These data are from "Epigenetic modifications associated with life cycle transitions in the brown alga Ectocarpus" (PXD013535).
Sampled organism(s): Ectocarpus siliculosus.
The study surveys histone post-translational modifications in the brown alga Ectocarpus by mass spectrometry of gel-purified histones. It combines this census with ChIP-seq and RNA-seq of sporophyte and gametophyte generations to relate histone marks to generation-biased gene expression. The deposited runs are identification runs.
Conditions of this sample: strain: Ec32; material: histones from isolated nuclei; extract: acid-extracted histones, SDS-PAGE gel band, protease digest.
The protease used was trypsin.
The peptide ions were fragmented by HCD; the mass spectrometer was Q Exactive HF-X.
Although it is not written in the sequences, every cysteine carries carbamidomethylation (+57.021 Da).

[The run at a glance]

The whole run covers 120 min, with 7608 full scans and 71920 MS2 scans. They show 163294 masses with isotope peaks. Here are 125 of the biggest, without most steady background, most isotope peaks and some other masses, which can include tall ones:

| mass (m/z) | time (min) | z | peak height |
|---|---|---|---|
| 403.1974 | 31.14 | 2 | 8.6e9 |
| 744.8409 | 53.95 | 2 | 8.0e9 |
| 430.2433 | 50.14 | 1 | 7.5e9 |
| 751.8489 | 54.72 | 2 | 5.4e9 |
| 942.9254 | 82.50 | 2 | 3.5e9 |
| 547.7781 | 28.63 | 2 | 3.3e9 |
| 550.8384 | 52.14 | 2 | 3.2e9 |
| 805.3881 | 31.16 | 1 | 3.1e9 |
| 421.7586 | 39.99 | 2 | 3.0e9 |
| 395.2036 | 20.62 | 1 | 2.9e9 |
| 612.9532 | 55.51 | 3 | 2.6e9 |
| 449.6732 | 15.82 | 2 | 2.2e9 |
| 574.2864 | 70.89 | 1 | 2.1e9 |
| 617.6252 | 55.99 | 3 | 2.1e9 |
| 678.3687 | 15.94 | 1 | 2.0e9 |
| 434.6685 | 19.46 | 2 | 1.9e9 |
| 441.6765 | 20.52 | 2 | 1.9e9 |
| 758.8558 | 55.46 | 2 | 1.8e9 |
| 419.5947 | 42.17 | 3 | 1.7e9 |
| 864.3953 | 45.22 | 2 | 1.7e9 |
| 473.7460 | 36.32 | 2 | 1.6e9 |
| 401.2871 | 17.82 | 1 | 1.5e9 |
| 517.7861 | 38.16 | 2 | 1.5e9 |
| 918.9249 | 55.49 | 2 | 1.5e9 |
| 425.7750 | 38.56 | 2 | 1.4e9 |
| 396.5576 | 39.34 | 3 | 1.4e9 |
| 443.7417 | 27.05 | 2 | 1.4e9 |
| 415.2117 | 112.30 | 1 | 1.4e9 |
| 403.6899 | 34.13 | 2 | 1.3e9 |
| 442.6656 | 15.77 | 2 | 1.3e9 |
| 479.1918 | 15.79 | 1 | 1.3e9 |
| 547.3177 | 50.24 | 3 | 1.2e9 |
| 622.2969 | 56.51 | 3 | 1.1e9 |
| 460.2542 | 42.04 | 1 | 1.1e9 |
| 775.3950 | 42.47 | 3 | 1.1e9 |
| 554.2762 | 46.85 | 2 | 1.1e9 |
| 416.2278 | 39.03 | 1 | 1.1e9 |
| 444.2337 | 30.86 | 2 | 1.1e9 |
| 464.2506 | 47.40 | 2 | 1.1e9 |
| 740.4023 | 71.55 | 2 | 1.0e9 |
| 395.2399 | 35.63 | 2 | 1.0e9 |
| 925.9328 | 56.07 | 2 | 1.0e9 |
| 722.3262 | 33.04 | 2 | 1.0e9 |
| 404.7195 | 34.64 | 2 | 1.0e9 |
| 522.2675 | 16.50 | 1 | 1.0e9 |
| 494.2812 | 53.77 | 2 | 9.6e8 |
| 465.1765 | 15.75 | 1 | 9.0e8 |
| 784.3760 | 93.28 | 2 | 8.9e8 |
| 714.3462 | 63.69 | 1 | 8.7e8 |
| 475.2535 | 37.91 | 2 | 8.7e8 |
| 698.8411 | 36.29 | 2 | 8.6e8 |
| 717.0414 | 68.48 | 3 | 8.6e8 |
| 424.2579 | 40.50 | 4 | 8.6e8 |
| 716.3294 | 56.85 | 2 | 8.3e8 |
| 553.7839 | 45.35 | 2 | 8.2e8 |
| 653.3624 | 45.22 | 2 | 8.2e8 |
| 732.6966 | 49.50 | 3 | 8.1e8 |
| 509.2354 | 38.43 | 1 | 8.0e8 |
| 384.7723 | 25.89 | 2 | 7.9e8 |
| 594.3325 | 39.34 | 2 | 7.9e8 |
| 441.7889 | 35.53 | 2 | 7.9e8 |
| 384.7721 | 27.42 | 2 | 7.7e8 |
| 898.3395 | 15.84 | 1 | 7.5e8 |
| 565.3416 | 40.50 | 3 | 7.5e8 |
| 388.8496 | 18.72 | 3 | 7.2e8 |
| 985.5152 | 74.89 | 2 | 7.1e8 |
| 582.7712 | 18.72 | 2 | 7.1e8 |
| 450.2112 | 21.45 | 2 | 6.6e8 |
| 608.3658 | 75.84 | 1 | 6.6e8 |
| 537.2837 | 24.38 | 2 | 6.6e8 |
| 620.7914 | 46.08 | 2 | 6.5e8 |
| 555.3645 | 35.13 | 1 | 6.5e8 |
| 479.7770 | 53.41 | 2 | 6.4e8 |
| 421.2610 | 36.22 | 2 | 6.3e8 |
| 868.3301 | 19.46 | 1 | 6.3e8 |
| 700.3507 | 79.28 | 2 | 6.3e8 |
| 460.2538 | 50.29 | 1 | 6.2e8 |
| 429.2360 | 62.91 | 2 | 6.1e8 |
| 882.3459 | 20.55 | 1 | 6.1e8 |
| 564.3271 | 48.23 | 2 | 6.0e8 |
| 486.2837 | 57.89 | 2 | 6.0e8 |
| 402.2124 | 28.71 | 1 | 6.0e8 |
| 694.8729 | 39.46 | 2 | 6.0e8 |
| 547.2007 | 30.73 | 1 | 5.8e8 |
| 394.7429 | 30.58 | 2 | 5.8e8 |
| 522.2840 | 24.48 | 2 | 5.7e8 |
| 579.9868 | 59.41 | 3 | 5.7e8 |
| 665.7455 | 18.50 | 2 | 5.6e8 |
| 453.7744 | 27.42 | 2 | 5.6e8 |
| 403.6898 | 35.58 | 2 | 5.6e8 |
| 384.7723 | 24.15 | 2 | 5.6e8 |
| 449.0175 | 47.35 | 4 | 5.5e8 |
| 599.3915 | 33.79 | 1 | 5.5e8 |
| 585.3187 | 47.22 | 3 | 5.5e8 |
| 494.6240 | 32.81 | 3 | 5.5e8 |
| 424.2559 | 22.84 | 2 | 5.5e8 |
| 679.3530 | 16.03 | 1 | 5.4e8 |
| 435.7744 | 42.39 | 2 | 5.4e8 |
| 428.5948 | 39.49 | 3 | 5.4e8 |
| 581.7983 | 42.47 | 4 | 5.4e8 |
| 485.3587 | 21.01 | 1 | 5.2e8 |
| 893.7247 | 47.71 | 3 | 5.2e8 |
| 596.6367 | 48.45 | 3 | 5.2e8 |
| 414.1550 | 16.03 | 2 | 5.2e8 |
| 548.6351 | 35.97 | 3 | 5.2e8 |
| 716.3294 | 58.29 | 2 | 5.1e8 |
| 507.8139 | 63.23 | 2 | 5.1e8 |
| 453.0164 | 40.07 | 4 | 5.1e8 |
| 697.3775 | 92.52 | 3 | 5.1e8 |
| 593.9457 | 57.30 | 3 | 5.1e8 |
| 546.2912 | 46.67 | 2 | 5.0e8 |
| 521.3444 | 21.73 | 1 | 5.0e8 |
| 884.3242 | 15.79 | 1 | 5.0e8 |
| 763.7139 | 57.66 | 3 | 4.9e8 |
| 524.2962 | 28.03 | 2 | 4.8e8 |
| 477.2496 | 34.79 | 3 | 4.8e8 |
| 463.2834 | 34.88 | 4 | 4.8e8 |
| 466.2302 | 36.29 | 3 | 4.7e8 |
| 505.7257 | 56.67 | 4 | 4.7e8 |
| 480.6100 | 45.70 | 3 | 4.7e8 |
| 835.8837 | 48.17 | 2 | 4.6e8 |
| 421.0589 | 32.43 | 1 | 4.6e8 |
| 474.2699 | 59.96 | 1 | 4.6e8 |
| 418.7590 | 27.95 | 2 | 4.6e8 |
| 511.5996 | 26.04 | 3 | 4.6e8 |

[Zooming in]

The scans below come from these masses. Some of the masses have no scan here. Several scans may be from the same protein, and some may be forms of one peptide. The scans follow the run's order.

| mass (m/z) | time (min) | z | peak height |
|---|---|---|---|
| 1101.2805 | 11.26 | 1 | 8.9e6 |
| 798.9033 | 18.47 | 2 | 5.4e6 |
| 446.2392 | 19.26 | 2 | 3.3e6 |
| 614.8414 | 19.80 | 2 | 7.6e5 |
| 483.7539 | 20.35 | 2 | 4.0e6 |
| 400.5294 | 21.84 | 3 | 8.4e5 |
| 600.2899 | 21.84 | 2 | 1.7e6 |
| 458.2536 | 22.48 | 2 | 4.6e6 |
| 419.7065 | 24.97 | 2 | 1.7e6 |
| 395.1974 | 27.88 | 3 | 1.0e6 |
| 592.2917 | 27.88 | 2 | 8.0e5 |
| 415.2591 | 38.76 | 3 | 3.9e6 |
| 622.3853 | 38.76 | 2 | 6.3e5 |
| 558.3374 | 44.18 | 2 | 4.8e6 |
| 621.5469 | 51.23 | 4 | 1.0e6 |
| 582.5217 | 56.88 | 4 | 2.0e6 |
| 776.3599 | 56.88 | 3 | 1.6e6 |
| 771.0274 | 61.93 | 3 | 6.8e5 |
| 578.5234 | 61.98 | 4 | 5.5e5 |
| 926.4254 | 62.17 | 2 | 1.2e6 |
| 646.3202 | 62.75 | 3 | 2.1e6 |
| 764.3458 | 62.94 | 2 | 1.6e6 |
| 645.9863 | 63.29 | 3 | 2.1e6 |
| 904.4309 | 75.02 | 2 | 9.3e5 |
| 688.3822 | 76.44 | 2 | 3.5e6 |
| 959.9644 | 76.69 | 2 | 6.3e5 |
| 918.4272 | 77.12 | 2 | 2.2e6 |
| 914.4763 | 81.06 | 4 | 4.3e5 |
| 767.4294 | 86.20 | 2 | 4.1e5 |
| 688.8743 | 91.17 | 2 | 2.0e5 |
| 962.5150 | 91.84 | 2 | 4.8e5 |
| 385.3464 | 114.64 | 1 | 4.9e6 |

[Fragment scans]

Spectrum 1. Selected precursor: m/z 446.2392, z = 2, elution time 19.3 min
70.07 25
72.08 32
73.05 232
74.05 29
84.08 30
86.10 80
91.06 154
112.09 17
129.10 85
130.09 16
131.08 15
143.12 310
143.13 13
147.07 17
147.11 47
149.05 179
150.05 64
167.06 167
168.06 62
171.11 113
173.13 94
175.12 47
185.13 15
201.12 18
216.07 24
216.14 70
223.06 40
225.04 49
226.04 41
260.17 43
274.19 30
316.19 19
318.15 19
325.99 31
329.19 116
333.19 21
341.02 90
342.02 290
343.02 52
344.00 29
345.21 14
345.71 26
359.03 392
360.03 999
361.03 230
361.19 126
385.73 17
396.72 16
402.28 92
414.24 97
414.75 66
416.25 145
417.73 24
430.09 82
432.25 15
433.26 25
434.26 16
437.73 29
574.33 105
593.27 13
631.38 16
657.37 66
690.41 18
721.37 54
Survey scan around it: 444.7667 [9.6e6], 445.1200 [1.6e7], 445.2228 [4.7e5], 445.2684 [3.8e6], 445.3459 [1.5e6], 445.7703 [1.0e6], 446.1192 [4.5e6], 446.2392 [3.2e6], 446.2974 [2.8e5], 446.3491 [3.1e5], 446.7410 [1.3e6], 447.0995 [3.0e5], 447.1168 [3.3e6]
Leading candidate: GLM(+15.99)GDVRK
Conf.: 0.99
Protein: Uncharacterized protein (Esi_0076_0027, D8LSP3)
Labelled peaks: 72.08 immonium V, 84.08 immonium K-NH3, 86.10 immonium L/I, 112.09 immonium R-NH3, 129.10 y1-H2O, 130.09 y1-NH3, 143.12 a2, 147.11 y1, 171.11 b2, 318.15 b3, 329.19 y6-CH4SO^2, 361.19 y6^2, 385.73 y7-CH4SO^2, 402.28 y3, 414.24 prec-CH4SO^2, 417.73 y7^2, 574.33 y5, 657.37 y6-CH4SO, 721.37 y6

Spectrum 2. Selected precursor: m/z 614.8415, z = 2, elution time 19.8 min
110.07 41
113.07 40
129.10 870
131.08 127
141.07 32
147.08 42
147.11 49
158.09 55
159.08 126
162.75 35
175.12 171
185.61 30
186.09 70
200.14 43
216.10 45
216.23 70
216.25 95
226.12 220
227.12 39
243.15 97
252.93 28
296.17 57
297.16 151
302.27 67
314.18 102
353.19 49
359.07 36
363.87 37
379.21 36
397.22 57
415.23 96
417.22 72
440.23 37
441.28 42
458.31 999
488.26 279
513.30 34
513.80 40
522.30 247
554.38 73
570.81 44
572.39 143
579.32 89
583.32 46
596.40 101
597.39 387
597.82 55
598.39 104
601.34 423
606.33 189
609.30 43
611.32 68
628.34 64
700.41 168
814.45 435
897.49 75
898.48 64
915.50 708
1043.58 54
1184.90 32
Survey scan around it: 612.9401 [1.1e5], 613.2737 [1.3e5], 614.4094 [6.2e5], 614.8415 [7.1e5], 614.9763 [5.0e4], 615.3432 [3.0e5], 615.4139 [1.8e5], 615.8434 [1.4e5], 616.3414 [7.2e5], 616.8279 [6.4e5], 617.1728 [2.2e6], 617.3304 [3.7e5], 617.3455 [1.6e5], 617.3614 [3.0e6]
Leading candidate: ANKTNVIANQR
Conf.: 0.99
Protein: Eukaryotic translation initiation factor 3 30 kDa subunit (Esi_0403_0019, D7G0I5)
Labelled peaks: 158.09 a2, 175.12 y1, 186.09 b2, 216.10 internal TN, 243.15 internal NK, 296.17 b3-H2O, 297.16 b3-NH3, 314.18 b3, 397.22 b4-H2O, 415.23 b4, 417.22 y3, 488.26 y4, 513.30 y9-H2O^2, 513.80 y9-H2O^2 isotope, 522.30 y9^2, 570.81 y10-NH3^2, 579.32 y10^2, 601.34 y5, 606.33 prec-NH3^2, 611.32 b6-NH3, 628.34 b6, 700.41 y6, 814.45 y7, 897.49 y8-H2O, 898.48 y8-NH3, 915.50 y8

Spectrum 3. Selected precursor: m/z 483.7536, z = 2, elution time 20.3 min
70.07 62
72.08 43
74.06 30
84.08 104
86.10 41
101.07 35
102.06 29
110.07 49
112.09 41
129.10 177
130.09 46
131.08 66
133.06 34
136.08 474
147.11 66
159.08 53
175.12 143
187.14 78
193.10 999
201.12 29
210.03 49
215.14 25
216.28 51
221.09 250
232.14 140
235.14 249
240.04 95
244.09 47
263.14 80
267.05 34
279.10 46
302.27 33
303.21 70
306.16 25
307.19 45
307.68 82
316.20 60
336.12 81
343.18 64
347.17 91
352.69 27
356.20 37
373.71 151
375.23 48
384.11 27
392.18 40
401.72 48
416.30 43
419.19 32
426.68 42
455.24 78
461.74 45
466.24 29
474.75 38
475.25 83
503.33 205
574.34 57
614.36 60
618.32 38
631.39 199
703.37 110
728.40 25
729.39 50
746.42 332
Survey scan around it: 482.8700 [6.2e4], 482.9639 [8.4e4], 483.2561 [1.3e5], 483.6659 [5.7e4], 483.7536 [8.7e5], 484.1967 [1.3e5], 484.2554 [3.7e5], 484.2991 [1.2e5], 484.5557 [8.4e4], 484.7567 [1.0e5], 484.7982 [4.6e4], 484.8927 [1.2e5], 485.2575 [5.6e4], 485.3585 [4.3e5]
Leading candidate: GYDQSIRK
Conf.: 0.99
Protein: Uncharacterized protein (Esi_0076_0027, D8LSP3)
Labelled peaks: 84.08 immonium K-NH3, 86.10 immonium L/I, 101.07 immonium Q, 112.09 immonium R-NH3, 129.10 y1-H2O, 130.09 y1-NH3, 136.08 immonium Y, 147.11 y1, 193.10 a2, 201.12 internal SI, 221.09 b2, 244.09 internal DQ, 279.10 internal YD, 303.21 y2, 307.19 y5-H2O^2, 307.68 y5-NH3^2, 316.20 y5^2, 336.12 b3, 373.71 y6^2, 416.30 y3, 455.24 y7^2, 474.75 prec-H2O^2, 503.33 y4, 614.36 y5-NH3, 631.39 y5, 728.40 y6-H2O, 729.39 y6-NH3, 746.42 y6

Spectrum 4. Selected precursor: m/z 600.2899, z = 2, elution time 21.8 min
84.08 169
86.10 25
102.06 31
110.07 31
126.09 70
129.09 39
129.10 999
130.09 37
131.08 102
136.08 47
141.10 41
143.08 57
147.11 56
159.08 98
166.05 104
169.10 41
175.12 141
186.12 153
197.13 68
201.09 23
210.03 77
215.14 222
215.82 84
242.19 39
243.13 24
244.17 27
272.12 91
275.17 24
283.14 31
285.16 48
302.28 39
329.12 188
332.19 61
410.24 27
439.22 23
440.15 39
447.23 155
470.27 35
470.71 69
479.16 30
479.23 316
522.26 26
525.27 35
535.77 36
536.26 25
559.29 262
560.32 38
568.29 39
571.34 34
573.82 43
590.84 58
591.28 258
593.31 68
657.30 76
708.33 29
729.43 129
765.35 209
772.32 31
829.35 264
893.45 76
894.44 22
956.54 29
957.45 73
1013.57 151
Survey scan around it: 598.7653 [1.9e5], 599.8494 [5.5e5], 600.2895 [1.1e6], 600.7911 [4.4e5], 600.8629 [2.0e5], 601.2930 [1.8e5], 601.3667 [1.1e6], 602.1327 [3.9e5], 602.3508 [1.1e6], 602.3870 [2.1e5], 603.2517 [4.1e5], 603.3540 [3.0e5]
Leading candidate: EIKGDAM(+15.99)TYR
Conf.: 0.99
Protein: Uncharacterized protein (Esi_0076_0027, D8LSP3)
Labelled peaks: 84.08 immonium K-NH3, 86.10 immonium L/I, 102.06 a1, 136.08 immonium Y, 175.12 y1, 215.14 a2, 243.13 b2, 410.24 b4-H2O, 447.23 y8-CH4SO^2, 470.71 y8-NH3^2, 479.23 y8^2, 525.27 b5-H2O, 535.77 y9^2, 568.29 prec-CH4SO^2, 591.28 prec-H2O^2, 593.31 y5-CH4SO, 657.30 y5, 708.33 y6-CH4SO, 765.35 y7-CH4SO, 829.35 y7, 893.45 y8-CH4SO, 957.45 y8

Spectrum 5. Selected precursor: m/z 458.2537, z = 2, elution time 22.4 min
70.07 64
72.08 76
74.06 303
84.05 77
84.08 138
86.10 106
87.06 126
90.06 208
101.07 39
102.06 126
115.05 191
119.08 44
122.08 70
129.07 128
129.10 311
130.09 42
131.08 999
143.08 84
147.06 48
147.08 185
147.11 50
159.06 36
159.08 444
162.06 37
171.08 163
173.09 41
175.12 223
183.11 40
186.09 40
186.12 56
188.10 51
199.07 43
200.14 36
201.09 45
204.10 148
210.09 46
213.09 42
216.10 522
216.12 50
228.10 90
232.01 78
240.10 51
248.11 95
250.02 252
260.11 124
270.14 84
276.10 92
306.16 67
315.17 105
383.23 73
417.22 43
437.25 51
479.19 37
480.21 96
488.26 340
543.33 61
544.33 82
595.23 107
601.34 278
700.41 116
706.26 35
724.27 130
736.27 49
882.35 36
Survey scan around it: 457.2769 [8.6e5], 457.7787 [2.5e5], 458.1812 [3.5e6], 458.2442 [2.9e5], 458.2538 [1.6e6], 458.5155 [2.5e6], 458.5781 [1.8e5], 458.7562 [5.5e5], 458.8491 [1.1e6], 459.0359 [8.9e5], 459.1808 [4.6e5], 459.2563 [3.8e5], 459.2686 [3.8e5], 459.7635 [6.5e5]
Against scan 2, the neutral mass is about 313.18 Da lighter. Shared peaks include scan 2's y1, y3, y4, y5 and y6. Moved by the same mass: scan 2's b6 to 315.17 (b3 here).
Leading candidate: TNVIANQR
Conf.: 0.98
Protein: Eukaryotic translation initiation factor 3 30 kDa subunit (Esi_0403_0019, D7G0I5)
Labelled peaks: 72.08 immonium V, 74.06 a1, 84.05 immonium Q-NH3, 86.10 immonium L/I, 87.06 immonium N, 101.07 immonium Q, 175.12 y1, 188.10 a2, 199.07 b2-NH3, 216.10 b2, 315.17 b3, 417.22 y3, 488.26 y4, 601.34 y5, 700.41 y6

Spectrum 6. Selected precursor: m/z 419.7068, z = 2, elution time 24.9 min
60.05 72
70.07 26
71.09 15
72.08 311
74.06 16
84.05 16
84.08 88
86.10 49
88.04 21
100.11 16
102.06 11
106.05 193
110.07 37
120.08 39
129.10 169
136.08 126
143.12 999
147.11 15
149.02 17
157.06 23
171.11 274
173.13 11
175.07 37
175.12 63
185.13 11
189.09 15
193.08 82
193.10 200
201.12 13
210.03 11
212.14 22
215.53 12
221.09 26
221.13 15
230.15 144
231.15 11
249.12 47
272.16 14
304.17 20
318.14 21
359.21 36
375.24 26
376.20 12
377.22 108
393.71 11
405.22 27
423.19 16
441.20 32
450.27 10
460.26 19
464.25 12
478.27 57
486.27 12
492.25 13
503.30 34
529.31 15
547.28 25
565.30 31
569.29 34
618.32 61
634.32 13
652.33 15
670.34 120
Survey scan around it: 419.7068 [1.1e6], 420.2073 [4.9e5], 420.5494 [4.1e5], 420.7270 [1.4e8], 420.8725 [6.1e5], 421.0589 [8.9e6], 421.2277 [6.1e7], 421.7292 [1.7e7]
Compared with scan 3, this peptide measures about 128.09 Da lighter. Recurring here: that scan's b2. Moved by the same mass: scan 3's y2 to 175.12 (y1 here), y4 to 375.24 (y3 here), y5 to 503.30 (y4 here), y6 to 618.32 (y5 here).
Leading candidate: GYDQSIR
Conf.: 0.65
Alternatives: other (prob. 0.35)
Protein: Uncharacterized protein (Esi_0076_0027, D8LSP3), if the peptide is right
Labelled peaks: 60.05 immonium S, 84.05 immonium Q-NH3, 86.10 immonium L/I, 88.04 immonium D, 136.08 immonium Y, 175.12 y1, 193.10 a2, 221.09 b2, 375.24 y3, 486.27 y4-NH3, 503.30 y4, 618.32 y5

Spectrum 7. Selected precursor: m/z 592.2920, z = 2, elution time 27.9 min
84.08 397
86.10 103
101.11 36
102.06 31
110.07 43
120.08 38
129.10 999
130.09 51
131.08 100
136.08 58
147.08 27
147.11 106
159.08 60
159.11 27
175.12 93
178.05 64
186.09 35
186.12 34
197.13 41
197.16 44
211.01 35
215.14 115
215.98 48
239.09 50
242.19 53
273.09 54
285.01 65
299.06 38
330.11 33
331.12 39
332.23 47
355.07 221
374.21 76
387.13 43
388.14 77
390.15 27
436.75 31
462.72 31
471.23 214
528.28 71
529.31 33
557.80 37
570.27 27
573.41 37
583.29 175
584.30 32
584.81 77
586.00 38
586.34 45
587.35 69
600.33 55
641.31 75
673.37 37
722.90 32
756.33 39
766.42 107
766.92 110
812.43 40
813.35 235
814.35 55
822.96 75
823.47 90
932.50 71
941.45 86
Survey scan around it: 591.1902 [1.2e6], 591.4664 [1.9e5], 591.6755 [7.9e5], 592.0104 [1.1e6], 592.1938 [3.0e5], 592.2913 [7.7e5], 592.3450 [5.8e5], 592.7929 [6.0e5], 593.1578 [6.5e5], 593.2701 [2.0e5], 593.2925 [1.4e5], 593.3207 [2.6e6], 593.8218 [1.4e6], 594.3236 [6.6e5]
Compared with scan 4, this peptide measures about 16.00 Da lighter. Recurring here: scan 4's y1. Moved by the same mass, divided by the ion's charge: scan 4's y5 to 641.31, y7 to 813.35, y8 to 941.45, y8^2 to 471.23.
Leading candidate: EIKGDAMTYR
Conf.: 0.99
Protein: Uncharacterized protein (Esi_0076_0027, D8LSP3)
Labelled peaks: 84.08 immonium K-NH3, 86.10 immonium L/I, 101.11 immonium K, 102.06 a1, 136.08 immonium Y, 175.12 y1, 215.14 a2, 462.72 y8-NH3^2, 471.23 y8^2, 570.27 y4, 583.29 prec-H2O^2, 641.31 y5, 756.33 y6, 813.35 y7, 941.45 y8

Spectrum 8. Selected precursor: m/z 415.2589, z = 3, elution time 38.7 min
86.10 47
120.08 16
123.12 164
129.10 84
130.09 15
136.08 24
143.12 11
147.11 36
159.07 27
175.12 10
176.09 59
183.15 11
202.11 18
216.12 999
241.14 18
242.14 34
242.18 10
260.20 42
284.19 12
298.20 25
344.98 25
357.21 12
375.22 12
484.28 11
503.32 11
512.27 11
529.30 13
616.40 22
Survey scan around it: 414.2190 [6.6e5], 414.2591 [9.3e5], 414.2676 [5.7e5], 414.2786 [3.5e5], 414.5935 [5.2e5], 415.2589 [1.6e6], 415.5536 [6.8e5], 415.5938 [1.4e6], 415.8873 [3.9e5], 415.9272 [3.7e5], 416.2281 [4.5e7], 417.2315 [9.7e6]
Leading candidate: KATDLVLKDLK
Conf.: 0.90
Protein: Uncharacterized protein (Esi_0076_0027, D8LSP3)
Labelled peaks: 86.10 immonium L/I, 129.10 y1-H2O, 130.09 y1-NH3, 147.11 y1, 242.18 y2-H2O, 260.20 y2, 357.21 y3-H2O, 375.22 y3, 484.28 b9-NH3^2, 503.32 y4, 512.27 b5-NH3, 529.30 b5, 616.40 y5

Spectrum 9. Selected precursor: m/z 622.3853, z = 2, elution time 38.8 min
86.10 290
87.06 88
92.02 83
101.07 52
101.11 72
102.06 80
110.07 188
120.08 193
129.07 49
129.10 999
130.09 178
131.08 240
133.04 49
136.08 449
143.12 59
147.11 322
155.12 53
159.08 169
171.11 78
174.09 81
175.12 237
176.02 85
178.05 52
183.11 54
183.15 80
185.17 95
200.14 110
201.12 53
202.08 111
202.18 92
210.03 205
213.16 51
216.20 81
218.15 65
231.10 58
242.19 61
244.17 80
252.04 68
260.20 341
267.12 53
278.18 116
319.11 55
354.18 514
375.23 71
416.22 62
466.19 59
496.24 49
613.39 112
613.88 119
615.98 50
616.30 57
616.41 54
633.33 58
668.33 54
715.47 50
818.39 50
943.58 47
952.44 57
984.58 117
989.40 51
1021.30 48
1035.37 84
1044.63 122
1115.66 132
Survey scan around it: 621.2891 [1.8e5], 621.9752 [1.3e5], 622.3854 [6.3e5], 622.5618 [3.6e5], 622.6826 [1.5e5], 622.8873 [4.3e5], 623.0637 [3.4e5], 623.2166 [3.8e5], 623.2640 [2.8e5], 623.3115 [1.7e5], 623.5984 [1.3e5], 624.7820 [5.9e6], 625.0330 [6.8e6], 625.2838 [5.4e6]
Same neutral mass as scan 8, in a different charge state and at about the same time. Shared peaks include that scan's y1, y2, y3 and y5.
Leading candidate: KATDLVLKDLK
Conf.: 0.99
Protein: Uncharacterized protein (Esi_0076_0027, D8LSP3)
Labelled peaks: 86.10 immonium L/I, 101.11 a1, 129.10 y1-H2O, 130.09 y1-NH3, 147.11 y1, 183.11 b2-NH3, 200.14 b2, 242.19 y2-H2O, 260.20 y2, 375.23 y3, 416.22 b4, 613.39 prec-H2O^2, 613.88 prec-NH3^2, 616.41 y5, 715.47 y6, 943.58 y8, 984.58 b9, 1044.63 y9, 1115.66 y10

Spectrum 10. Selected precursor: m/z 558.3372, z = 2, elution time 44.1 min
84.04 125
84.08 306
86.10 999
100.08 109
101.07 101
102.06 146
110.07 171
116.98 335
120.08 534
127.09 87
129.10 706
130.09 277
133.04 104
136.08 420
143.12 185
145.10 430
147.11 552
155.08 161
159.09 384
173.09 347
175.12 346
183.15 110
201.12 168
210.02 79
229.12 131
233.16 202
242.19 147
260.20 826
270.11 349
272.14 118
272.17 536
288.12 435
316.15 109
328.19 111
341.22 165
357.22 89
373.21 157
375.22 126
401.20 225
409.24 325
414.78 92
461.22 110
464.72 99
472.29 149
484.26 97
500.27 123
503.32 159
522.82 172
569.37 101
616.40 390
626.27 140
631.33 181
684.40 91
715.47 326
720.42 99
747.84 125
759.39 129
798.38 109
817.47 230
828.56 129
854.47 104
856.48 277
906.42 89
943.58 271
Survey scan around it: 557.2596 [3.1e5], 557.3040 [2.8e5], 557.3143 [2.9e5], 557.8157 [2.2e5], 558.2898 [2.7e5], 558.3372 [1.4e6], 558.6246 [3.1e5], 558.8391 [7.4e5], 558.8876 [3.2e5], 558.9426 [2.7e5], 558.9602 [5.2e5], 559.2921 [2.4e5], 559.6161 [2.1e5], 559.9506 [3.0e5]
Against scan 8, the neutral mass is about 128.10 Da lighter. Recurring here: that scan's y1, y2, y3, y4 and y5. Shifted by that mass: scan 8's b5 to 401.20 (b4 here).
Leading candidate: ATDLVLKDLK
Conf.: 0.99
Protein: Uncharacterized protein (Esi_0076_0027, D8LSP3)
Labelled peaks: 84.08 immonium K-NH3, 86.10 immonium L/I, 129.10 y1-H2O, 130.09 y1-NH3, 145.10 a2, 147.11 y1, 155.08 b2-H2O, 173.09 b2, 201.12 internal DL-CO, 229.12 internal DL, 242.19 y2-H2O, 260.20 y2, 270.11 b3-H2O, 288.12 b3, 328.19 internal DLV, 373.21 a4, 375.22 y3, 401.20 b4, 414.78 y7^2, 472.29 y8^2, 500.27 b5, 503.32 y4, 522.82 y9^2, 616.40 y5, 715.47 y6, 828.56 y7, 856.48 b8, 943.58 y8

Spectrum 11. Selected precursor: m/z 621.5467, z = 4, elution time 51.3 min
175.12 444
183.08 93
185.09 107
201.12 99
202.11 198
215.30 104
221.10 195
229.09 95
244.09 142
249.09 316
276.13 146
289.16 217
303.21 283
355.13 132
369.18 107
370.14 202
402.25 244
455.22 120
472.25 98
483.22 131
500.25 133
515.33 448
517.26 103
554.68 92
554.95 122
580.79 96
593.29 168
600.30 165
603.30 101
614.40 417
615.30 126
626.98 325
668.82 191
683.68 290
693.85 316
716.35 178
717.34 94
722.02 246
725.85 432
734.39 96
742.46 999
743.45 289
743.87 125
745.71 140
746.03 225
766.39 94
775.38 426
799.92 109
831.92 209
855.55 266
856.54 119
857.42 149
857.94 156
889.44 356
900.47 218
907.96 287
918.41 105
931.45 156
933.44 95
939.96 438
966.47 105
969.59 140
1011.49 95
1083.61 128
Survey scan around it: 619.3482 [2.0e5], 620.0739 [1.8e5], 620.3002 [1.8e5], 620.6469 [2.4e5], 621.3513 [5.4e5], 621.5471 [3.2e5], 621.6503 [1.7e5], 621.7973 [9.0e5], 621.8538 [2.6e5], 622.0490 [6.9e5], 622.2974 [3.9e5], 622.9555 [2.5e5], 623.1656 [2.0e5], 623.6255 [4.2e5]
Leading candidate: M(+15.99)TADGLTDLVNHTTM(+15.99)FRDEKR
Conf.: 0.99
Protein: Eukaryotic translation initiation factor 3 30 kDa subunit (Esi_0403_0019, D7G0I5)
Labelled peaks: 175.12 y1, 185.09 b2-CH4SO, 221.10 a2, 244.09 internal ADG, 249.09 b2, 303.21 y2, 517.26 y12^3, 554.95 y13^3, 593.29 y14^3, 600.30 y9^2, 626.98 y15^3, 668.82 y10^2, 683.68 y17^3, 693.85 y11-CH4SO^2, 717.34 y11-NH3^2, 722.02 y18^3, 725.85 y11^2, 745.71 y19^3, 775.38 y12^2, 799.92 y13-CH4SO^2, 831.92 y13^2, 889.44 y14^2, 907.96 y15-CH4SO^2, 931.45 y15-NH3^2, 939.96 y15^2
Another precursor seems to contribute: ASGGNIQVLINR (2+, m/z 621.35): 289.16 y2, 402.25 y3, 500.25 b6, 515.33 y4, 614.40 y5, 742.46 y6, 969.59 y8

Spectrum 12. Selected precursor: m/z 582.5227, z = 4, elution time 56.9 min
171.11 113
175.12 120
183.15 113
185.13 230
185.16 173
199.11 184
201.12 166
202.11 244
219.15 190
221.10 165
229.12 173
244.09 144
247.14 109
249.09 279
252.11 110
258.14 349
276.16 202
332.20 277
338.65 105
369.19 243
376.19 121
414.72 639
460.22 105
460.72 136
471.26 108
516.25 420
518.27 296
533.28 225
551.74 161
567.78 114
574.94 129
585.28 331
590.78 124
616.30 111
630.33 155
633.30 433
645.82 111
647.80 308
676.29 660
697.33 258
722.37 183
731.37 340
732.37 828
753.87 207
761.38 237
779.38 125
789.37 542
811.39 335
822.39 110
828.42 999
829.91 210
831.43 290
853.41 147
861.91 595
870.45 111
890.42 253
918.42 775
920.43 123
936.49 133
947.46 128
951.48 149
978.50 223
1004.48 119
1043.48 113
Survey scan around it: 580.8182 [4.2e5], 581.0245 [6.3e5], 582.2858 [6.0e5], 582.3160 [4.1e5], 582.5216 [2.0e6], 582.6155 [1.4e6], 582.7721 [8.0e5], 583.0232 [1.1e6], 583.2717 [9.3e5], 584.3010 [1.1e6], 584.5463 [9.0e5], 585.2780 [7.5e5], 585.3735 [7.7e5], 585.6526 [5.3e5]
Compared with scan 11, this peptide measures about 156.10 Da lighter. The peaks in common include that scan's b2. Shifted by that mass, divided by the ion's charge: scan 11's y10^2 to 590.78 (y9^2 here), y11^2 to 647.80 (y10^2 here), y12^2 to 697.33 (y11^2 here), y13^2 to 753.87 (y12^2 here), y14^2 to 811.39 (y13^2 here).
Leading candidate: M(+15.99)TADGLTDLVNHTTM(+15.99)FRDEK
Conf.: 0.99
Protein: Eukaryotic translation initiation factor 3 30 kDa subunit (Esi_0403_0019, D7G0I5)
Labelled peaks: 221.10 a2, 244.09 internal ADG, 249.09 b2, 258.14 y2-H2O, 276.16 y2, 574.94 y14^3, 590.78 y9^2, 647.80 y10^2, 697.33 y11^2, 753.87 y12^2, 779.38 y13-CH4SO^2, 811.39 y13^2, 829.91 y14-CH4SO^2, 861.91 y14^2, 1004.48 y17^2, 1043.48 y8

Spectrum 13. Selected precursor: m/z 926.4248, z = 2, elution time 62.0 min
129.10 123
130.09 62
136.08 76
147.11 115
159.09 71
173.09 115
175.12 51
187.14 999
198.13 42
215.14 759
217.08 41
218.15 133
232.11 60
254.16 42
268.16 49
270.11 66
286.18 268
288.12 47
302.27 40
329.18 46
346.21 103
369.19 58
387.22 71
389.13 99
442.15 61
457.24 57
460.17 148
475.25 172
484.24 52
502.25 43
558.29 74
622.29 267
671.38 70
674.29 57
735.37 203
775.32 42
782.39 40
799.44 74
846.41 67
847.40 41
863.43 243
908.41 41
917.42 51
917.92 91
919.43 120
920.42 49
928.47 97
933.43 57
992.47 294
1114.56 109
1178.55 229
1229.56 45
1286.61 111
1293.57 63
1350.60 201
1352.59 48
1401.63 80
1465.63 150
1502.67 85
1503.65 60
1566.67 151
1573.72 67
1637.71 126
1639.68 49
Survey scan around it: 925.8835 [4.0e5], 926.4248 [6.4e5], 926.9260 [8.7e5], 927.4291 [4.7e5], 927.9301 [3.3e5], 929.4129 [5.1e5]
Leading candidate: TLATDGDWEQLM(+15.99)EQAK
Conf.: 0.99
Protein: Uncharacterized protein (Esi_0076_0027, D8LSP3)
Labelled peaks: 129.10 y1-H2O, 130.09 y1-NH3, 147.11 y1, 159.09 immonium W, 173.09 internal AT, 187.14 a2, 215.14 b2, 217.08 internal TD, 218.15 y2, 268.16 b3-H2O, 270.11 internal ATD-H2O, 286.18 b3, 288.12 internal ATD, 329.18 y3-NH3, 346.21 y3, 387.22 b4, 389.13 internal TDGD, 457.24 y4-H2O, 475.25 y4, 484.24 b5-H2O, 502.25 b5, 558.29 y5-CH4SO, 622.29 y5, 671.38 y6-CH4SO, 735.37 y6, 775.32 y13-NH3^2, 846.41 y7-NH3, 863.43 y7, 917.42 prec-H2O^2, 917.92 prec-NH3^2, 928.47 y8-CH4SO, 992.47 y8, 1114.56 y9-CH4SO, 1178.55 y9, 1286.61 y11-CH4SO, 1293.57 y10, 1350.60 y11, 1401.63 y12-CH4SO, 1465.63 y12, 1502.67 y13-CH4SO, 1566.67 y13, 1573.72 y14-CH4SO, 1637.71 y14

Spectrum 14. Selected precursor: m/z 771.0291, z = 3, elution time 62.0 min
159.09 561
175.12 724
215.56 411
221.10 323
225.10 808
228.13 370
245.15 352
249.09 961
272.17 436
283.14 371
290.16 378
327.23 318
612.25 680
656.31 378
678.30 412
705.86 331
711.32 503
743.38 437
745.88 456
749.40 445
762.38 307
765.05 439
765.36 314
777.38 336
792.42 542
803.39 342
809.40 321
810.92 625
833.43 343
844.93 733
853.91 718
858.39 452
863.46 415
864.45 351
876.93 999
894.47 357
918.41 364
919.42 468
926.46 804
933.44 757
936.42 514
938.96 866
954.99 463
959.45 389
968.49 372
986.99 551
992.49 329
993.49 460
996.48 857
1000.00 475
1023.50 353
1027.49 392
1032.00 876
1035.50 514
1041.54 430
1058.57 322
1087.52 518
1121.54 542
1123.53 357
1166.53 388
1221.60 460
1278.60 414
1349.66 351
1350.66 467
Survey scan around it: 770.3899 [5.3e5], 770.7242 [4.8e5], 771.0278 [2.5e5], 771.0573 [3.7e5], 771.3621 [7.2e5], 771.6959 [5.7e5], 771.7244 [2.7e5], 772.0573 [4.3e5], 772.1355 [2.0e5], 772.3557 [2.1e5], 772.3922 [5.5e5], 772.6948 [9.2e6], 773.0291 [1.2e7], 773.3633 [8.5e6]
Against scan 12, the neutral mass is about 16.00 Da lighter. Recurring here: scan 12's b2. Moved by the same mass, divided by the ion's charge: scan 12's y8 to 1027.49, y12^2 to 745.88, y13^2 to 803.39, y14^2 to 853.91, y17^2 to 996.48.
Leading candidate: M(+15.99)TADGLTDLVNHTTMFRDEK
Conf.: 0.90
Protein: Eukaryotic translation initiation factor 3 30 kDa subunit (Esi_0403_0019, D7G0I5)
Labelled peaks: 221.10 a2, 249.09 b2, 745.88 y12^2, 765.36 prec-NH3^3, 803.39 y13^2, 853.91 y14^2, 926.46 y7, 938.96 y16^2, 996.48 y17^2, 1023.50 y18-NH3^2, 1027.49 y8, 1032.00 y18^2, 1278.60 y10

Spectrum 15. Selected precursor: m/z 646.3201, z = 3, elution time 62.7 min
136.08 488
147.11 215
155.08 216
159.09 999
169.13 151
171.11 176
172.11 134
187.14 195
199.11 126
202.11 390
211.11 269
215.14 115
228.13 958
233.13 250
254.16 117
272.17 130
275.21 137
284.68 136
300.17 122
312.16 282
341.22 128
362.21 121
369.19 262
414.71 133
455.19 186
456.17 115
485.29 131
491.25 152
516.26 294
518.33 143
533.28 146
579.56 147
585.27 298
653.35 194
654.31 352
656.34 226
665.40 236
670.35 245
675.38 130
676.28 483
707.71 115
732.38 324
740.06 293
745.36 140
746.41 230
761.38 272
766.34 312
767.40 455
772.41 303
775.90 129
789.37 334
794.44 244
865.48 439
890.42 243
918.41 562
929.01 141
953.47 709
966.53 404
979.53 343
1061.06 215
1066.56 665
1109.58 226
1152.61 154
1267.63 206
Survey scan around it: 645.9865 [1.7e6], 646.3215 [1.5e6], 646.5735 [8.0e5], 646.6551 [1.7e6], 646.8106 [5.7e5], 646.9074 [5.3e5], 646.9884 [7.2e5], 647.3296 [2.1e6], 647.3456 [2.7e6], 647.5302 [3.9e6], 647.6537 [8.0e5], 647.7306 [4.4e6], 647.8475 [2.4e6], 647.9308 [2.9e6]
Leading candidate: QAADSPVDWTAEFGSVKK via the M+1 peak
Conf.: 0.99
Protein: Uncharacterized protein (Esi_0076_0027, D8LSP3)
Labelled peaks: 147.11 y1, 159.09 immonium W, 172.11 a2, 275.21 y2, 312.16 internal PVD, 455.19 b5-H2O, 456.17 b5-NH3, 518.33 y5, 665.40 y6, 732.38 y13^2, 766.34 b8-H2O, 767.40 y14-NH3^2, 775.90 y14^2, 794.44 y7, 865.48 y8, 966.53 y9, 1152.61 y10, 1267.63 y11

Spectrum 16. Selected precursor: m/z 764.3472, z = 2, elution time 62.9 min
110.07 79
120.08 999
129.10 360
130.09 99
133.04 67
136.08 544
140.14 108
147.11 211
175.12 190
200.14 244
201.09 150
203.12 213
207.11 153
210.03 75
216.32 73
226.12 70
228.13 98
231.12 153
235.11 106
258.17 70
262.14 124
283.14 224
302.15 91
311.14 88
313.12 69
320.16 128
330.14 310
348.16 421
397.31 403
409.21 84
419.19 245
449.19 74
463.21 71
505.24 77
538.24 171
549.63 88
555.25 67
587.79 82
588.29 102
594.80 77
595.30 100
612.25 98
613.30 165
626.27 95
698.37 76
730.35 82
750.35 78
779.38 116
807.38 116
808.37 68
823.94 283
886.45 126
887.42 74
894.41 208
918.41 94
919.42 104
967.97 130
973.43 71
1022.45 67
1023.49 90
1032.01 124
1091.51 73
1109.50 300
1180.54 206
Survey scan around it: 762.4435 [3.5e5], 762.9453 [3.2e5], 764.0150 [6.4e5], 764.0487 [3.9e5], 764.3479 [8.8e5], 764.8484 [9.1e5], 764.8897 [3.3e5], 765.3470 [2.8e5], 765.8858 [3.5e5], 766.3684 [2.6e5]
Leading candidate: (+42.01)-ASFASQSGHGFFDK
Conf.: 0.99
Protein: Orotidine 5'-phosphate decarboxylase (Esi_0271_0030, D8LJU0)
Labelled peaks: 110.07 immonium H, 120.08 immonium F, 129.10 y1-H2O, 130.09 y1-NH3, 147.11 y1, 201.09 b2, 207.11 internal SF-CO, 235.11 internal SF, 262.14 y2, 320.16 a3, 330.14 b3-H2O, 348.16 b3, 409.21 y3, 419.19 b4, 449.19 b9-H2O^2, 613.30 y5, 807.38 y7, 894.41 y8, 1109.50 y10, 1180.54 y11

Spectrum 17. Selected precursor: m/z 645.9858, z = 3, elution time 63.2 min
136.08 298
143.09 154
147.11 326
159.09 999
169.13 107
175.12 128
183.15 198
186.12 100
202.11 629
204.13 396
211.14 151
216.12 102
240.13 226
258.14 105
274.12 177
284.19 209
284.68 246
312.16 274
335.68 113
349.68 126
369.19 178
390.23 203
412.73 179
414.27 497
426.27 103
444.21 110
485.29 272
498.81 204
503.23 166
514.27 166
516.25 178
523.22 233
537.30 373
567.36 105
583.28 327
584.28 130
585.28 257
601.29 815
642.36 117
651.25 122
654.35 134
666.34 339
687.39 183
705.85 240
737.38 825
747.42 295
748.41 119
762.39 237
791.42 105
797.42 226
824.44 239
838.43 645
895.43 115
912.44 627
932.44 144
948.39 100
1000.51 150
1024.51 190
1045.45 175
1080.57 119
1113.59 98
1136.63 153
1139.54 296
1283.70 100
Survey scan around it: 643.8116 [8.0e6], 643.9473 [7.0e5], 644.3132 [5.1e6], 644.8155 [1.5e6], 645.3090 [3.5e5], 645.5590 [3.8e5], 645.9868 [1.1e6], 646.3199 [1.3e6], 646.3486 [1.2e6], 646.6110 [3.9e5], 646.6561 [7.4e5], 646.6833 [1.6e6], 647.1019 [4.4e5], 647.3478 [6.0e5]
Leading candidate: KQAADSPVDWTAEFGSVK
Conf.: 0.99
Protein: Uncharacterized protein (Esi_0076_0027, D8LSP3)
Labelled peaks: 147.11 y1, 159.09 immonium W, 240.13 b2-NH3, 312.16 internal PVD, 349.68 b7^2, 390.23 y4, 514.27 b5, 537.30 y5, 583.28 b6-H2O, 601.29 b6, 666.34 y6, 737.38 y7, 797.42 b8, 838.43 y8, 912.44 b9, 1024.51 y9, 1139.54 y10

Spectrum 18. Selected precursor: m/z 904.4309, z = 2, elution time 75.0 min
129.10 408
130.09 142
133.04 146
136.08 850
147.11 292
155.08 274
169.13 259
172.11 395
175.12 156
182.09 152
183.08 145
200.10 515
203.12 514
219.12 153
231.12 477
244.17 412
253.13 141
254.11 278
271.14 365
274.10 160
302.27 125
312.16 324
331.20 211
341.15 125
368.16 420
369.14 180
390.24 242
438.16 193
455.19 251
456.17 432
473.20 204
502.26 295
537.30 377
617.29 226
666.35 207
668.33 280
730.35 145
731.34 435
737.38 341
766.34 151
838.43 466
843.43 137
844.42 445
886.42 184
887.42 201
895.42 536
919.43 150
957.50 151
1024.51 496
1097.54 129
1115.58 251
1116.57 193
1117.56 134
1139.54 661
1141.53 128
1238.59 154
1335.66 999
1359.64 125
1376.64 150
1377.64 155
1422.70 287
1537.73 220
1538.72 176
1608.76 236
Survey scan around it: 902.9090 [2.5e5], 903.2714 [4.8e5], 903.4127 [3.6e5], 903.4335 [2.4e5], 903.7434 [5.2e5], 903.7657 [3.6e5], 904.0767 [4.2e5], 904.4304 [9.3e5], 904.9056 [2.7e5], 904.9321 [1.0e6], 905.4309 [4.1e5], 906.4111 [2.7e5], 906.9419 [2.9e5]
Against scan 17, this peptide measures about 128.09 Da lighter. The peaks in common include scan 17's y1, y4, y5, y6, y7, y8, y9 and y10. Moved by the same mass: that scan's b6 to 473.20 (b5 here).
Leading candidate: QAADSPVDWTAEFGSVK
Conf.: 0.99
Protein: Uncharacterized protein (Esi_0076_0027, D8LSP3)
Labelled peaks: 129.10 y1-H2O, 130.09 y1-NH3, 147.11 y1, 172.11 a2, 182.09 b2-H2O, 183.08 b2-NH3, 200.10 b2, 253.13 b3-H2O, 254.11 b3-NH3, 271.14 b3, 312.16 internal PVD, 368.16 b4-H2O, 369.14 b4-NH3, 390.24 y4, 455.19 b5-H2O, 456.17 b5-NH3, 473.20 b5, 537.30 y5, 666.35 y6, 668.33 y12^2, 737.38 y7, 766.34 b8-H2O, 838.43 y8, 895.42 prec-H2O^2, 1024.51 y9, 1139.54 y10, 1335.66 y12, 1422.70 y13, 1537.73 y14, 1608.76 y15

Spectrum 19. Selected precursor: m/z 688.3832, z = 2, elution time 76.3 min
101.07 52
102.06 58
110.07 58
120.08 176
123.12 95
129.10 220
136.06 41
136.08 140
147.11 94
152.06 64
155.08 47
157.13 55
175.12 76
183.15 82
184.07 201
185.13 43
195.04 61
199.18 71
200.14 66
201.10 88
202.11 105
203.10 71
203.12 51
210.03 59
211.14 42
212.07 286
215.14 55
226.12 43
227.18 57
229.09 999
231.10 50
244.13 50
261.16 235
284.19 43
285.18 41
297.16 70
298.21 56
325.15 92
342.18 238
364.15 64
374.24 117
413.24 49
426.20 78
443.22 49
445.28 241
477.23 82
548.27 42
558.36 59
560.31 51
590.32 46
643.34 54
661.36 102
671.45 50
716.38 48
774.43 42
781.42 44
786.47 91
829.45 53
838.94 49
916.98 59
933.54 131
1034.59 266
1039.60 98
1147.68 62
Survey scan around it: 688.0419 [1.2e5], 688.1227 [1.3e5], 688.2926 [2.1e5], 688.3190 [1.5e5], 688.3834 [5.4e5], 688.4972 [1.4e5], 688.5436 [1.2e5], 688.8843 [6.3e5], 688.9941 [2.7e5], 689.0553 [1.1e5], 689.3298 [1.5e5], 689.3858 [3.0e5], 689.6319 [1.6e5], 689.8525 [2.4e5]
Leading candidate: NNITFDLIAINK
Conf.: 0.99
Protein: Uncharacterized protein (Esi_0076_0027, D8LSP3)
Labelled peaks: 120.08 immonium F, 129.10 y1-H2O, 147.11 y1, 157.13 internal IA-CO, 185.13 internal IA, 199.18 internal LI-CO, 201.10 a2, 212.07 b2-NH3, 215.14 internal IT, 227.18 internal LI, 229.09 b2, 244.13 y2-NH3, 261.16 y2, 298.21 internal LIA, 325.15 b3-NH3, 342.18 b3, 364.15 internal TFD, 374.24 y3, 413.24 internal DLIA, 426.20 b4-NH3, 443.22 b4, 445.28 y4, 477.23 internal ITFD, 558.36 y5, 786.47 y7, 933.54 y8, 1034.59 y9

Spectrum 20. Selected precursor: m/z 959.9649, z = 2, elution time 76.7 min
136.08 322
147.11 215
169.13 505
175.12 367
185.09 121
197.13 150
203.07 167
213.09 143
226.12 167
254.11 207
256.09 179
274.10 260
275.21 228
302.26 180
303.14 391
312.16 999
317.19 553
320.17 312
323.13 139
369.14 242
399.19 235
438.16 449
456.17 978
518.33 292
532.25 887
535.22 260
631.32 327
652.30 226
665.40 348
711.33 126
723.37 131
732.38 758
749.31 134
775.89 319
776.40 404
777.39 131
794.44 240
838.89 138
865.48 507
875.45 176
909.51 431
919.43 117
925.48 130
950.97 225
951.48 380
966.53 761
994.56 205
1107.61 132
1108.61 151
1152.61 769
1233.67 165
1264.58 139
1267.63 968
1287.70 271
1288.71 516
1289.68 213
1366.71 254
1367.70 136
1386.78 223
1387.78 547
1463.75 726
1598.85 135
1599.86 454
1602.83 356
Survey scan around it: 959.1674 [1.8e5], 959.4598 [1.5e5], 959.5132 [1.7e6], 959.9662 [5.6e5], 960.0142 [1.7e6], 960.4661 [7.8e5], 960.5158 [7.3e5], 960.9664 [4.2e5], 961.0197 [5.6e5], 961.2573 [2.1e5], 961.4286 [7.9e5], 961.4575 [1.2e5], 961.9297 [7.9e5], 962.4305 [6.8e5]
Leading candidate: (-17.03)-QAADSPVDWTAEFGSVKK
Conf.: 0.99
Protein: Uncharacterized protein (Esi_0076_0027, D8LSP3)
Labelled peaks: 147.11 y1, 169.13 internal PV-CO, 185.09 internal SP, 197.13 internal PV, 203.07 internal DS, 226.12 a3, 254.11 b3, 256.09 internal ADS-H2O, 274.10 internal ADS, 275.21 y2, 312.16 internal PVD, 369.14 b4, 399.19 internal DSPV, 438.16 b5-H2O, 456.17 b5, 518.33 y5, 535.22 b6-H2O, 652.30 b7, 665.40 y6, 723.37 y13-H2O^2, 732.38 y13^2, 749.31 b8-H2O, 775.89 y14^2, 776.40 y14^2 isotope, 794.44 y7, 865.48 y8, 950.97 prec-H2O^2, 966.53 y9, 1152.61 y10, 1267.63 y11, 1366.71 y12, 1463.75 y13
Another precursor seems to contribute: YRPDVPILAFTAAADAAR (2+, m/z 959.51): 175.12 y1, 317.19 y3, 320.17 b2, 532.25 b4, 631.32 b5, 1287.70 y13, 1386.78 y14, 1598.85 y16

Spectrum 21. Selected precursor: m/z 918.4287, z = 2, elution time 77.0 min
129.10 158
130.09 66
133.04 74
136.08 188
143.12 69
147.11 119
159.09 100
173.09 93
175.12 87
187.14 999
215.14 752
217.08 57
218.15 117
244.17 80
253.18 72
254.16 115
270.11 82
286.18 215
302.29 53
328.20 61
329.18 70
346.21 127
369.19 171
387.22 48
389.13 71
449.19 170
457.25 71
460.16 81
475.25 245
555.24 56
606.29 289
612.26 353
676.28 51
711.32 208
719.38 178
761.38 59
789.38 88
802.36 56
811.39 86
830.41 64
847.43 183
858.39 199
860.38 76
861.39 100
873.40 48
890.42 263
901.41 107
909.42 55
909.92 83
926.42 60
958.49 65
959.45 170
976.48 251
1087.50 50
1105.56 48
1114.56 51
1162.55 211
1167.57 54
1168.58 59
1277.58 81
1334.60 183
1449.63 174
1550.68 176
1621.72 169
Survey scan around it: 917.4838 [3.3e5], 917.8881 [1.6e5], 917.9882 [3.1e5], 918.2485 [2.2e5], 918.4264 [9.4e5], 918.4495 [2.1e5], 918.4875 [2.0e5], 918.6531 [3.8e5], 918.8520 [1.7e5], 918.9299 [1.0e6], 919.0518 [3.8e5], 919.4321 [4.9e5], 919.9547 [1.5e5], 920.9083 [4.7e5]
Relative to scan 13, this peptide measures about 15.99 Da lighter. The peaks in common include scan 13's b2, b3, b4, y1, y2, y3 and y4. Shifted by that mass: scan 13's y5 to 606.29, y6 to 719.38, y7 to 847.43, y8 to 976.48, y9 to 1162.55.
Leading candidate: TLATDGDWEQLMEQAK
Conf.: 0.99
Protein: Uncharacterized protein (Esi_0076_0027, D8LSP3)
Labelled peaks: 129.10 y1-H2O, 130.09 y1-NH3, 147.11 y1, 159.09 immonium W, 173.09 internal AT, 187.14 a2, 215.14 b2, 217.08 internal TD, 218.15 y2, 286.18 b3, 328.20 y3-H2O, 329.18 y3-NH3, 346.21 y3, 387.22 b4, 389.13 internal TDGD, 457.25 y4-H2O, 475.25 y4, 606.29 y5, 719.38 y6, 802.36 y14-H2O^2, 830.41 y7-NH3, 847.43 y7, 860.38 b8, 909.42 prec-H2O^2, 909.92 prec-NH3^2, 959.45 y8-NH3, 976.48 y8, 1162.55 y9, 1277.58 y10, 1334.60 y11, 1449.63 y12, 1550.68 y13, 1621.72 y14

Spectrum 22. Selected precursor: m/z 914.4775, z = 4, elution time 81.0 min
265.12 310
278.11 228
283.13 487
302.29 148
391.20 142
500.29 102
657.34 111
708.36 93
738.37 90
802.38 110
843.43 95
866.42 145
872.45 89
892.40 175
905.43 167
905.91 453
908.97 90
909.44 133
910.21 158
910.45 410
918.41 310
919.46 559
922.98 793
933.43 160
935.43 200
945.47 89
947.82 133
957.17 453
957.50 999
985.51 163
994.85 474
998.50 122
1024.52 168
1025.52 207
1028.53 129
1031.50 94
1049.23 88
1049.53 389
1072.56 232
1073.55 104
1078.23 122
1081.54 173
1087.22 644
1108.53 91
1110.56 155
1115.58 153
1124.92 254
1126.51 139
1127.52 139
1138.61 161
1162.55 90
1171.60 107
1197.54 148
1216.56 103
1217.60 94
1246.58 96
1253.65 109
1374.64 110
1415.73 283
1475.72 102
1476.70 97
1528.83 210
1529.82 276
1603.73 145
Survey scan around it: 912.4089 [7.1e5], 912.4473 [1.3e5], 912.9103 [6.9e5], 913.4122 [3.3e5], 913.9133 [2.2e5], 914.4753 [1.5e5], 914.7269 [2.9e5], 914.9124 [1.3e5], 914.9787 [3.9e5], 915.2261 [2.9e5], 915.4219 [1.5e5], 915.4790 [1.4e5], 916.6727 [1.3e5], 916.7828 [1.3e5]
Leading candidate: LFVRPENSESSQTQKIPLSTVYHNLIYNLYT
Conf.: 0.90
Protein: ferredoxin:thioredoxin reductase (ftrB, D1J7D0)
Labelled peaks: 265.12 y2-H2O, 283.13 y2, 391.20 internal IYN, 657.34 y10^2, 738.37 b13^2, 802.38 b14^2, 866.42 b15^2, 910.21 prec-NH3^4, 919.46 b24^3, 922.98 b16^2, 957.17 b25^3, 957.50 b25^3 isotope, 994.85 b26^3, 1049.23 b27^3, 1072.56 b9, 1087.22 b28^3, 1124.92 b29^3, 1171.60 b21^2, 1374.64 b12, 1475.72 b13

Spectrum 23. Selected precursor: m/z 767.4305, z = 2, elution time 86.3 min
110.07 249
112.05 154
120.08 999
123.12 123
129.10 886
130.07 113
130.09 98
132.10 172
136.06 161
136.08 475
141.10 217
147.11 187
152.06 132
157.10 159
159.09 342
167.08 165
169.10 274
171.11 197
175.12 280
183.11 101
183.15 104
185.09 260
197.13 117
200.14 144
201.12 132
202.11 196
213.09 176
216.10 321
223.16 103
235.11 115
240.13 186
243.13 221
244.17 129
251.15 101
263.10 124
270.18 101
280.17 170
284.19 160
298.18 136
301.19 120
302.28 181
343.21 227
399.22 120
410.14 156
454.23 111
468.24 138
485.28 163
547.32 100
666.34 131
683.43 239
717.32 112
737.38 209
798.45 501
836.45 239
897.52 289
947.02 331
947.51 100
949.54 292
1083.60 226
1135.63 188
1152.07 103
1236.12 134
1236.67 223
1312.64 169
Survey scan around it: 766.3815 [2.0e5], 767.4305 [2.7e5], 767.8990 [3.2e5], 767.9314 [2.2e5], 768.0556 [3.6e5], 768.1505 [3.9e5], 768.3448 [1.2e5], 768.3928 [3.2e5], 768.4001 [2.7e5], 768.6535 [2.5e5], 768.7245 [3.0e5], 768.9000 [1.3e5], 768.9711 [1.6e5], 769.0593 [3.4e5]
Leading candidate: PSITSVIVAGLADYK
Conf.: 0.99
Protein: ferredoxin:thioredoxin reductase (ftrB, D1J7D0)
Labelled peaks: 129.10 y1-H2O, 130.09 y1-NH3, 136.08 immonium Y, 147.11 y1, 157.10 a2, 167.08 b2-H2O, 185.09 b2, 270.18 a3, 280.17 b3-H2O, 298.18 b3, 399.22 b4, 468.24 b5-H2O, 666.34 y6, 737.38 y7, 836.45 y8, 949.54 y9, 1135.63 y11, 1236.67 y12

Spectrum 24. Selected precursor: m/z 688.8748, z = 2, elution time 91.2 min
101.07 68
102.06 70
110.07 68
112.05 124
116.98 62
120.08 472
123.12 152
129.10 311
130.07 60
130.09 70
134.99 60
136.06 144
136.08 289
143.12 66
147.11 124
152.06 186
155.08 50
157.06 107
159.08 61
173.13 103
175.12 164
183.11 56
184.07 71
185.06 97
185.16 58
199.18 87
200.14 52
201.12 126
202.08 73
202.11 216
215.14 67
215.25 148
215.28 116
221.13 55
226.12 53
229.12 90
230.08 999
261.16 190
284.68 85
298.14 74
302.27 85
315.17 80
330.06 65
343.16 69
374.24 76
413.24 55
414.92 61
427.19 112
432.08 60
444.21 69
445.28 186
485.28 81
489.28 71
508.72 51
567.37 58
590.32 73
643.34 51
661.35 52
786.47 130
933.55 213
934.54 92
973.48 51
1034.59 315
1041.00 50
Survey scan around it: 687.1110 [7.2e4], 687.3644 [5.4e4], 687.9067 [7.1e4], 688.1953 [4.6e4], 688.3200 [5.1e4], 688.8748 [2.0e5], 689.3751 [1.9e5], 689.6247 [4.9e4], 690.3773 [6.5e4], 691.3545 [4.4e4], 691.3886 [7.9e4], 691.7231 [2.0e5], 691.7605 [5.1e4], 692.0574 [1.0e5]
Relative to scan 19, this peptide measures about 0.98 Da heavier. The peaks in common include that scan's y1, y2, y3, y4, y7, y8 and y9. Shifted by that mass: scan 19's b2 to 230.08, b3 to 343.16, b4 to 444.21.
Leading candidate: NN(+0.98)ITFDLIAINK
Conf.: 0.70
Alternatives: N(+0.98)NITFDLIAINK (prob. 0.30)
These differ only in where the modification sits.
Protein: Uncharacterized protein (Esi_0076_0027, D8LSP3)
Labelled peaks (top candidate): 120.08 immonium F, 129.10 y1-H2O, 130.09 y1-NH3, 147.11 y1, 201.12 internal N(+0.98)I-CO, 202.08 a2, 215.14 internal IT, 229.12 internal N(+0.98)I, 230.08 b2, 261.16 y2, 315.17 a3, 343.16 b3, 374.24 y3, 427.19 b4-NH3, 444.21 b4, 445.28 y4, 786.47 y7, 933.55 y8, 1034.59 y9

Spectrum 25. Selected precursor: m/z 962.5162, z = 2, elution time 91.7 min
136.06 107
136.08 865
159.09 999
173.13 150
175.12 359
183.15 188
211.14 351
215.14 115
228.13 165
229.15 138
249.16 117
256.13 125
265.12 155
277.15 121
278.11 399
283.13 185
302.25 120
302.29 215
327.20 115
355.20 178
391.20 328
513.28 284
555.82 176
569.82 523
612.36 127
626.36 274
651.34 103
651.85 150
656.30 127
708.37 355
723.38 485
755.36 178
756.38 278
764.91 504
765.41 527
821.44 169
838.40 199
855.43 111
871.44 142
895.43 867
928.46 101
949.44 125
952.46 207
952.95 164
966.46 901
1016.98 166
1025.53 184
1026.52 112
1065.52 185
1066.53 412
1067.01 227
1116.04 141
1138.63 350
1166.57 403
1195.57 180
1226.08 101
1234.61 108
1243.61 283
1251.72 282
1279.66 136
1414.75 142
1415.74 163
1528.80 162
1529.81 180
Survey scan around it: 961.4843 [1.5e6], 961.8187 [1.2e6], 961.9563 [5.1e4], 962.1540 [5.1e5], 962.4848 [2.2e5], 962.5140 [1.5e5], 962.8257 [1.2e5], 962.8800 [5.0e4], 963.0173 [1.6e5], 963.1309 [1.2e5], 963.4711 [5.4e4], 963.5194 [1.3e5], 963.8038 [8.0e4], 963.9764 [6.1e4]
Leading candidate: IPLSTVYHNLIYNLYT
Conf.: 0.90
Protein: ferredoxin:thioredoxin reductase (ftrB, D1J7D0)
Labelled peaks: 136.08 immonium Y, 183.15 a2, 211.14 b2, 265.12 y2-H2O, 283.13 y2, 391.20 internal IYN, 513.28 b9^2, 569.82 b10^2, 626.36 b11^2, 656.30 y5-NH3, 764.91 b13^2, 765.41 b13^2 isotope, 821.44 b14^2, 1025.53 b9, 1138.63 b10, 1251.72 b11, 1414.75 b12, 1415.74 b12 isotope, 1528.80 b13, 1529.81 b13 isotope

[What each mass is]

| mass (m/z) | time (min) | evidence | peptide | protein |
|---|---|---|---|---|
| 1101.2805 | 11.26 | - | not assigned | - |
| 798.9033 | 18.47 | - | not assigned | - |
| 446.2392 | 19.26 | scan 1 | GLM(+15.99)GDVRK | Uncharacterized protein (D8LSP3) |
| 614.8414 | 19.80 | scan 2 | ANKTNVIANQR | Eukaryotic translation initiation factor 3 30 kDa subunit (D7G0I5) |
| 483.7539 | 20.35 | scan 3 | GYDQSIRK | Uncharacterized protein (D8LSP3) |
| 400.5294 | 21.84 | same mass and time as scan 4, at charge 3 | EIKGDAM(+15.99)TYR | Uncharacterized protein (D8LSP3) |
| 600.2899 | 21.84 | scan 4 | EIKGDAM(+15.99)TYR | Uncharacterized protein (D8LSP3) |
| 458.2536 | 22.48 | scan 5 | TNVIANQR | Eukaryotic translation initiation factor 3 30 kDa subunit (D7G0I5) |
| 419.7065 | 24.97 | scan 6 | GYDQSIR (uncertain) | Uncharacterized protein (D8LSP3), if the peptide is right |
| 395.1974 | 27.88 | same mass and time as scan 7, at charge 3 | EIKGDAMTYR | Uncharacterized protein (D8LSP3) |
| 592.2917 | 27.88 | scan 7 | EIKGDAMTYR | Uncharacterized protein (D8LSP3) |
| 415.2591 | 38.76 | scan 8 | KATDLVLKDLK | Uncharacterized protein (D8LSP3) |
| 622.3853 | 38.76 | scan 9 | KATDLVLKDLK | Uncharacterized protein (D8LSP3) |
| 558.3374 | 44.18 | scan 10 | ATDLVLKDLK | Uncharacterized protein (D8LSP3) |
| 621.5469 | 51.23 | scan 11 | M(+15.99)TADGLTDLVNHTTM(+15.99)FRDEKR | Eukaryotic translation initiation factor 3 30 kDa subunit (D7G0I5) |
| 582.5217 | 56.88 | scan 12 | M(+15.99)TADGLTDLVNHTTM(+15.99)FRDEK | Eukaryotic translation initiation factor 3 30 kDa subunit (D7G0I5) |
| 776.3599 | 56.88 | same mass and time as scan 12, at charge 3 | M(+15.99)TADGLTDLVNHTTM(+15.99)FRDEK | Eukaryotic translation initiation factor 3 30 kDa subunit (D7G0I5) |
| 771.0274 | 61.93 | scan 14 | M(+15.99)TADGLTDLVNHTTMFRDEK | Eukaryotic translation initiation factor 3 30 kDa subunit (D7G0I5) |
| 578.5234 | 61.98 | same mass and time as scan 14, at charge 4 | M(+15.99)TADGLTDLVNHTTMFRDEK | Eukaryotic translation initiation factor 3 30 kDa subunit (D7G0I5) |
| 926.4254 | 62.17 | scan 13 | TLATDGDWEQLM(+15.99)EQAK | Uncharacterized protein (D8LSP3) |
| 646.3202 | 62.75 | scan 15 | QAADSPVDWTAEFGSVKK via the M+1 peak | Uncharacterized protein (D8LSP3) |
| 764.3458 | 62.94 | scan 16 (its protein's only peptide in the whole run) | (+42.01)-ASFASQSGHGFFDK | Orotidine 5'-phosphate decarboxylase (D8LJU0) (rests on one peptide) |
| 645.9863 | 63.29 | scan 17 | KQAADSPVDWTAEFGSVK | Uncharacterized protein (D8LSP3) |
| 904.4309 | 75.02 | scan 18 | QAADSPVDWTAEFGSVK | Uncharacterized protein (D8LSP3) |
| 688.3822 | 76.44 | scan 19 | NNITFDLIAINK | Uncharacterized protein (D8LSP3) |
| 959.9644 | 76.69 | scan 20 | (-17.03)-QAADSPVDWTAEFGSVKK | Uncharacterized protein (D8LSP3) |
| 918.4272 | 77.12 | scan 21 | TLATDGDWEQLMEQAK | Uncharacterized protein (D8LSP3) |
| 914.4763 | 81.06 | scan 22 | LFVRPENSESSQTQKIPLSTVYHNLIYNLYT | ftrB |
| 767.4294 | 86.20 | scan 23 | PSITSVIVAGLADYK | ftrB |
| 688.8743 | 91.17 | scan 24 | NN(+0.98)ITFDLIAINK (site uncertain) | Uncharacterized protein (D8LSP3) |
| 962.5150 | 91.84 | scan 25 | IPLSTVYHNLIYNLYT | ftrB |
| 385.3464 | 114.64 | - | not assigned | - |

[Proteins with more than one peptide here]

- Scans 1, 3, 4, 7, 8, 9, 10, 13, 15, 17, 18, 19, 20, 21 and 24: 10 peptides of Uncharacterized protein (Esi_0076_0027, D8LSP3). These scans cover residues 109-169 and 174-195 of its 226 residues. Scan 6 may belong here too.
- Scans 2, 5, 11, 12 and 14: 4 peptides of Eukaryotic translation initiation factor 3 30 kDa subunit (Esi_0403_0019, D7G0I5). These scans cover residues 158-178 and 189-199 of its 240 residues.
- Scans 22, 23 and 25: 3 peptides of ferredoxin:thioredoxin reductase (ftrB, D1J7D0). These scans cover residues 43-57 and 99-129 of its 129 residues.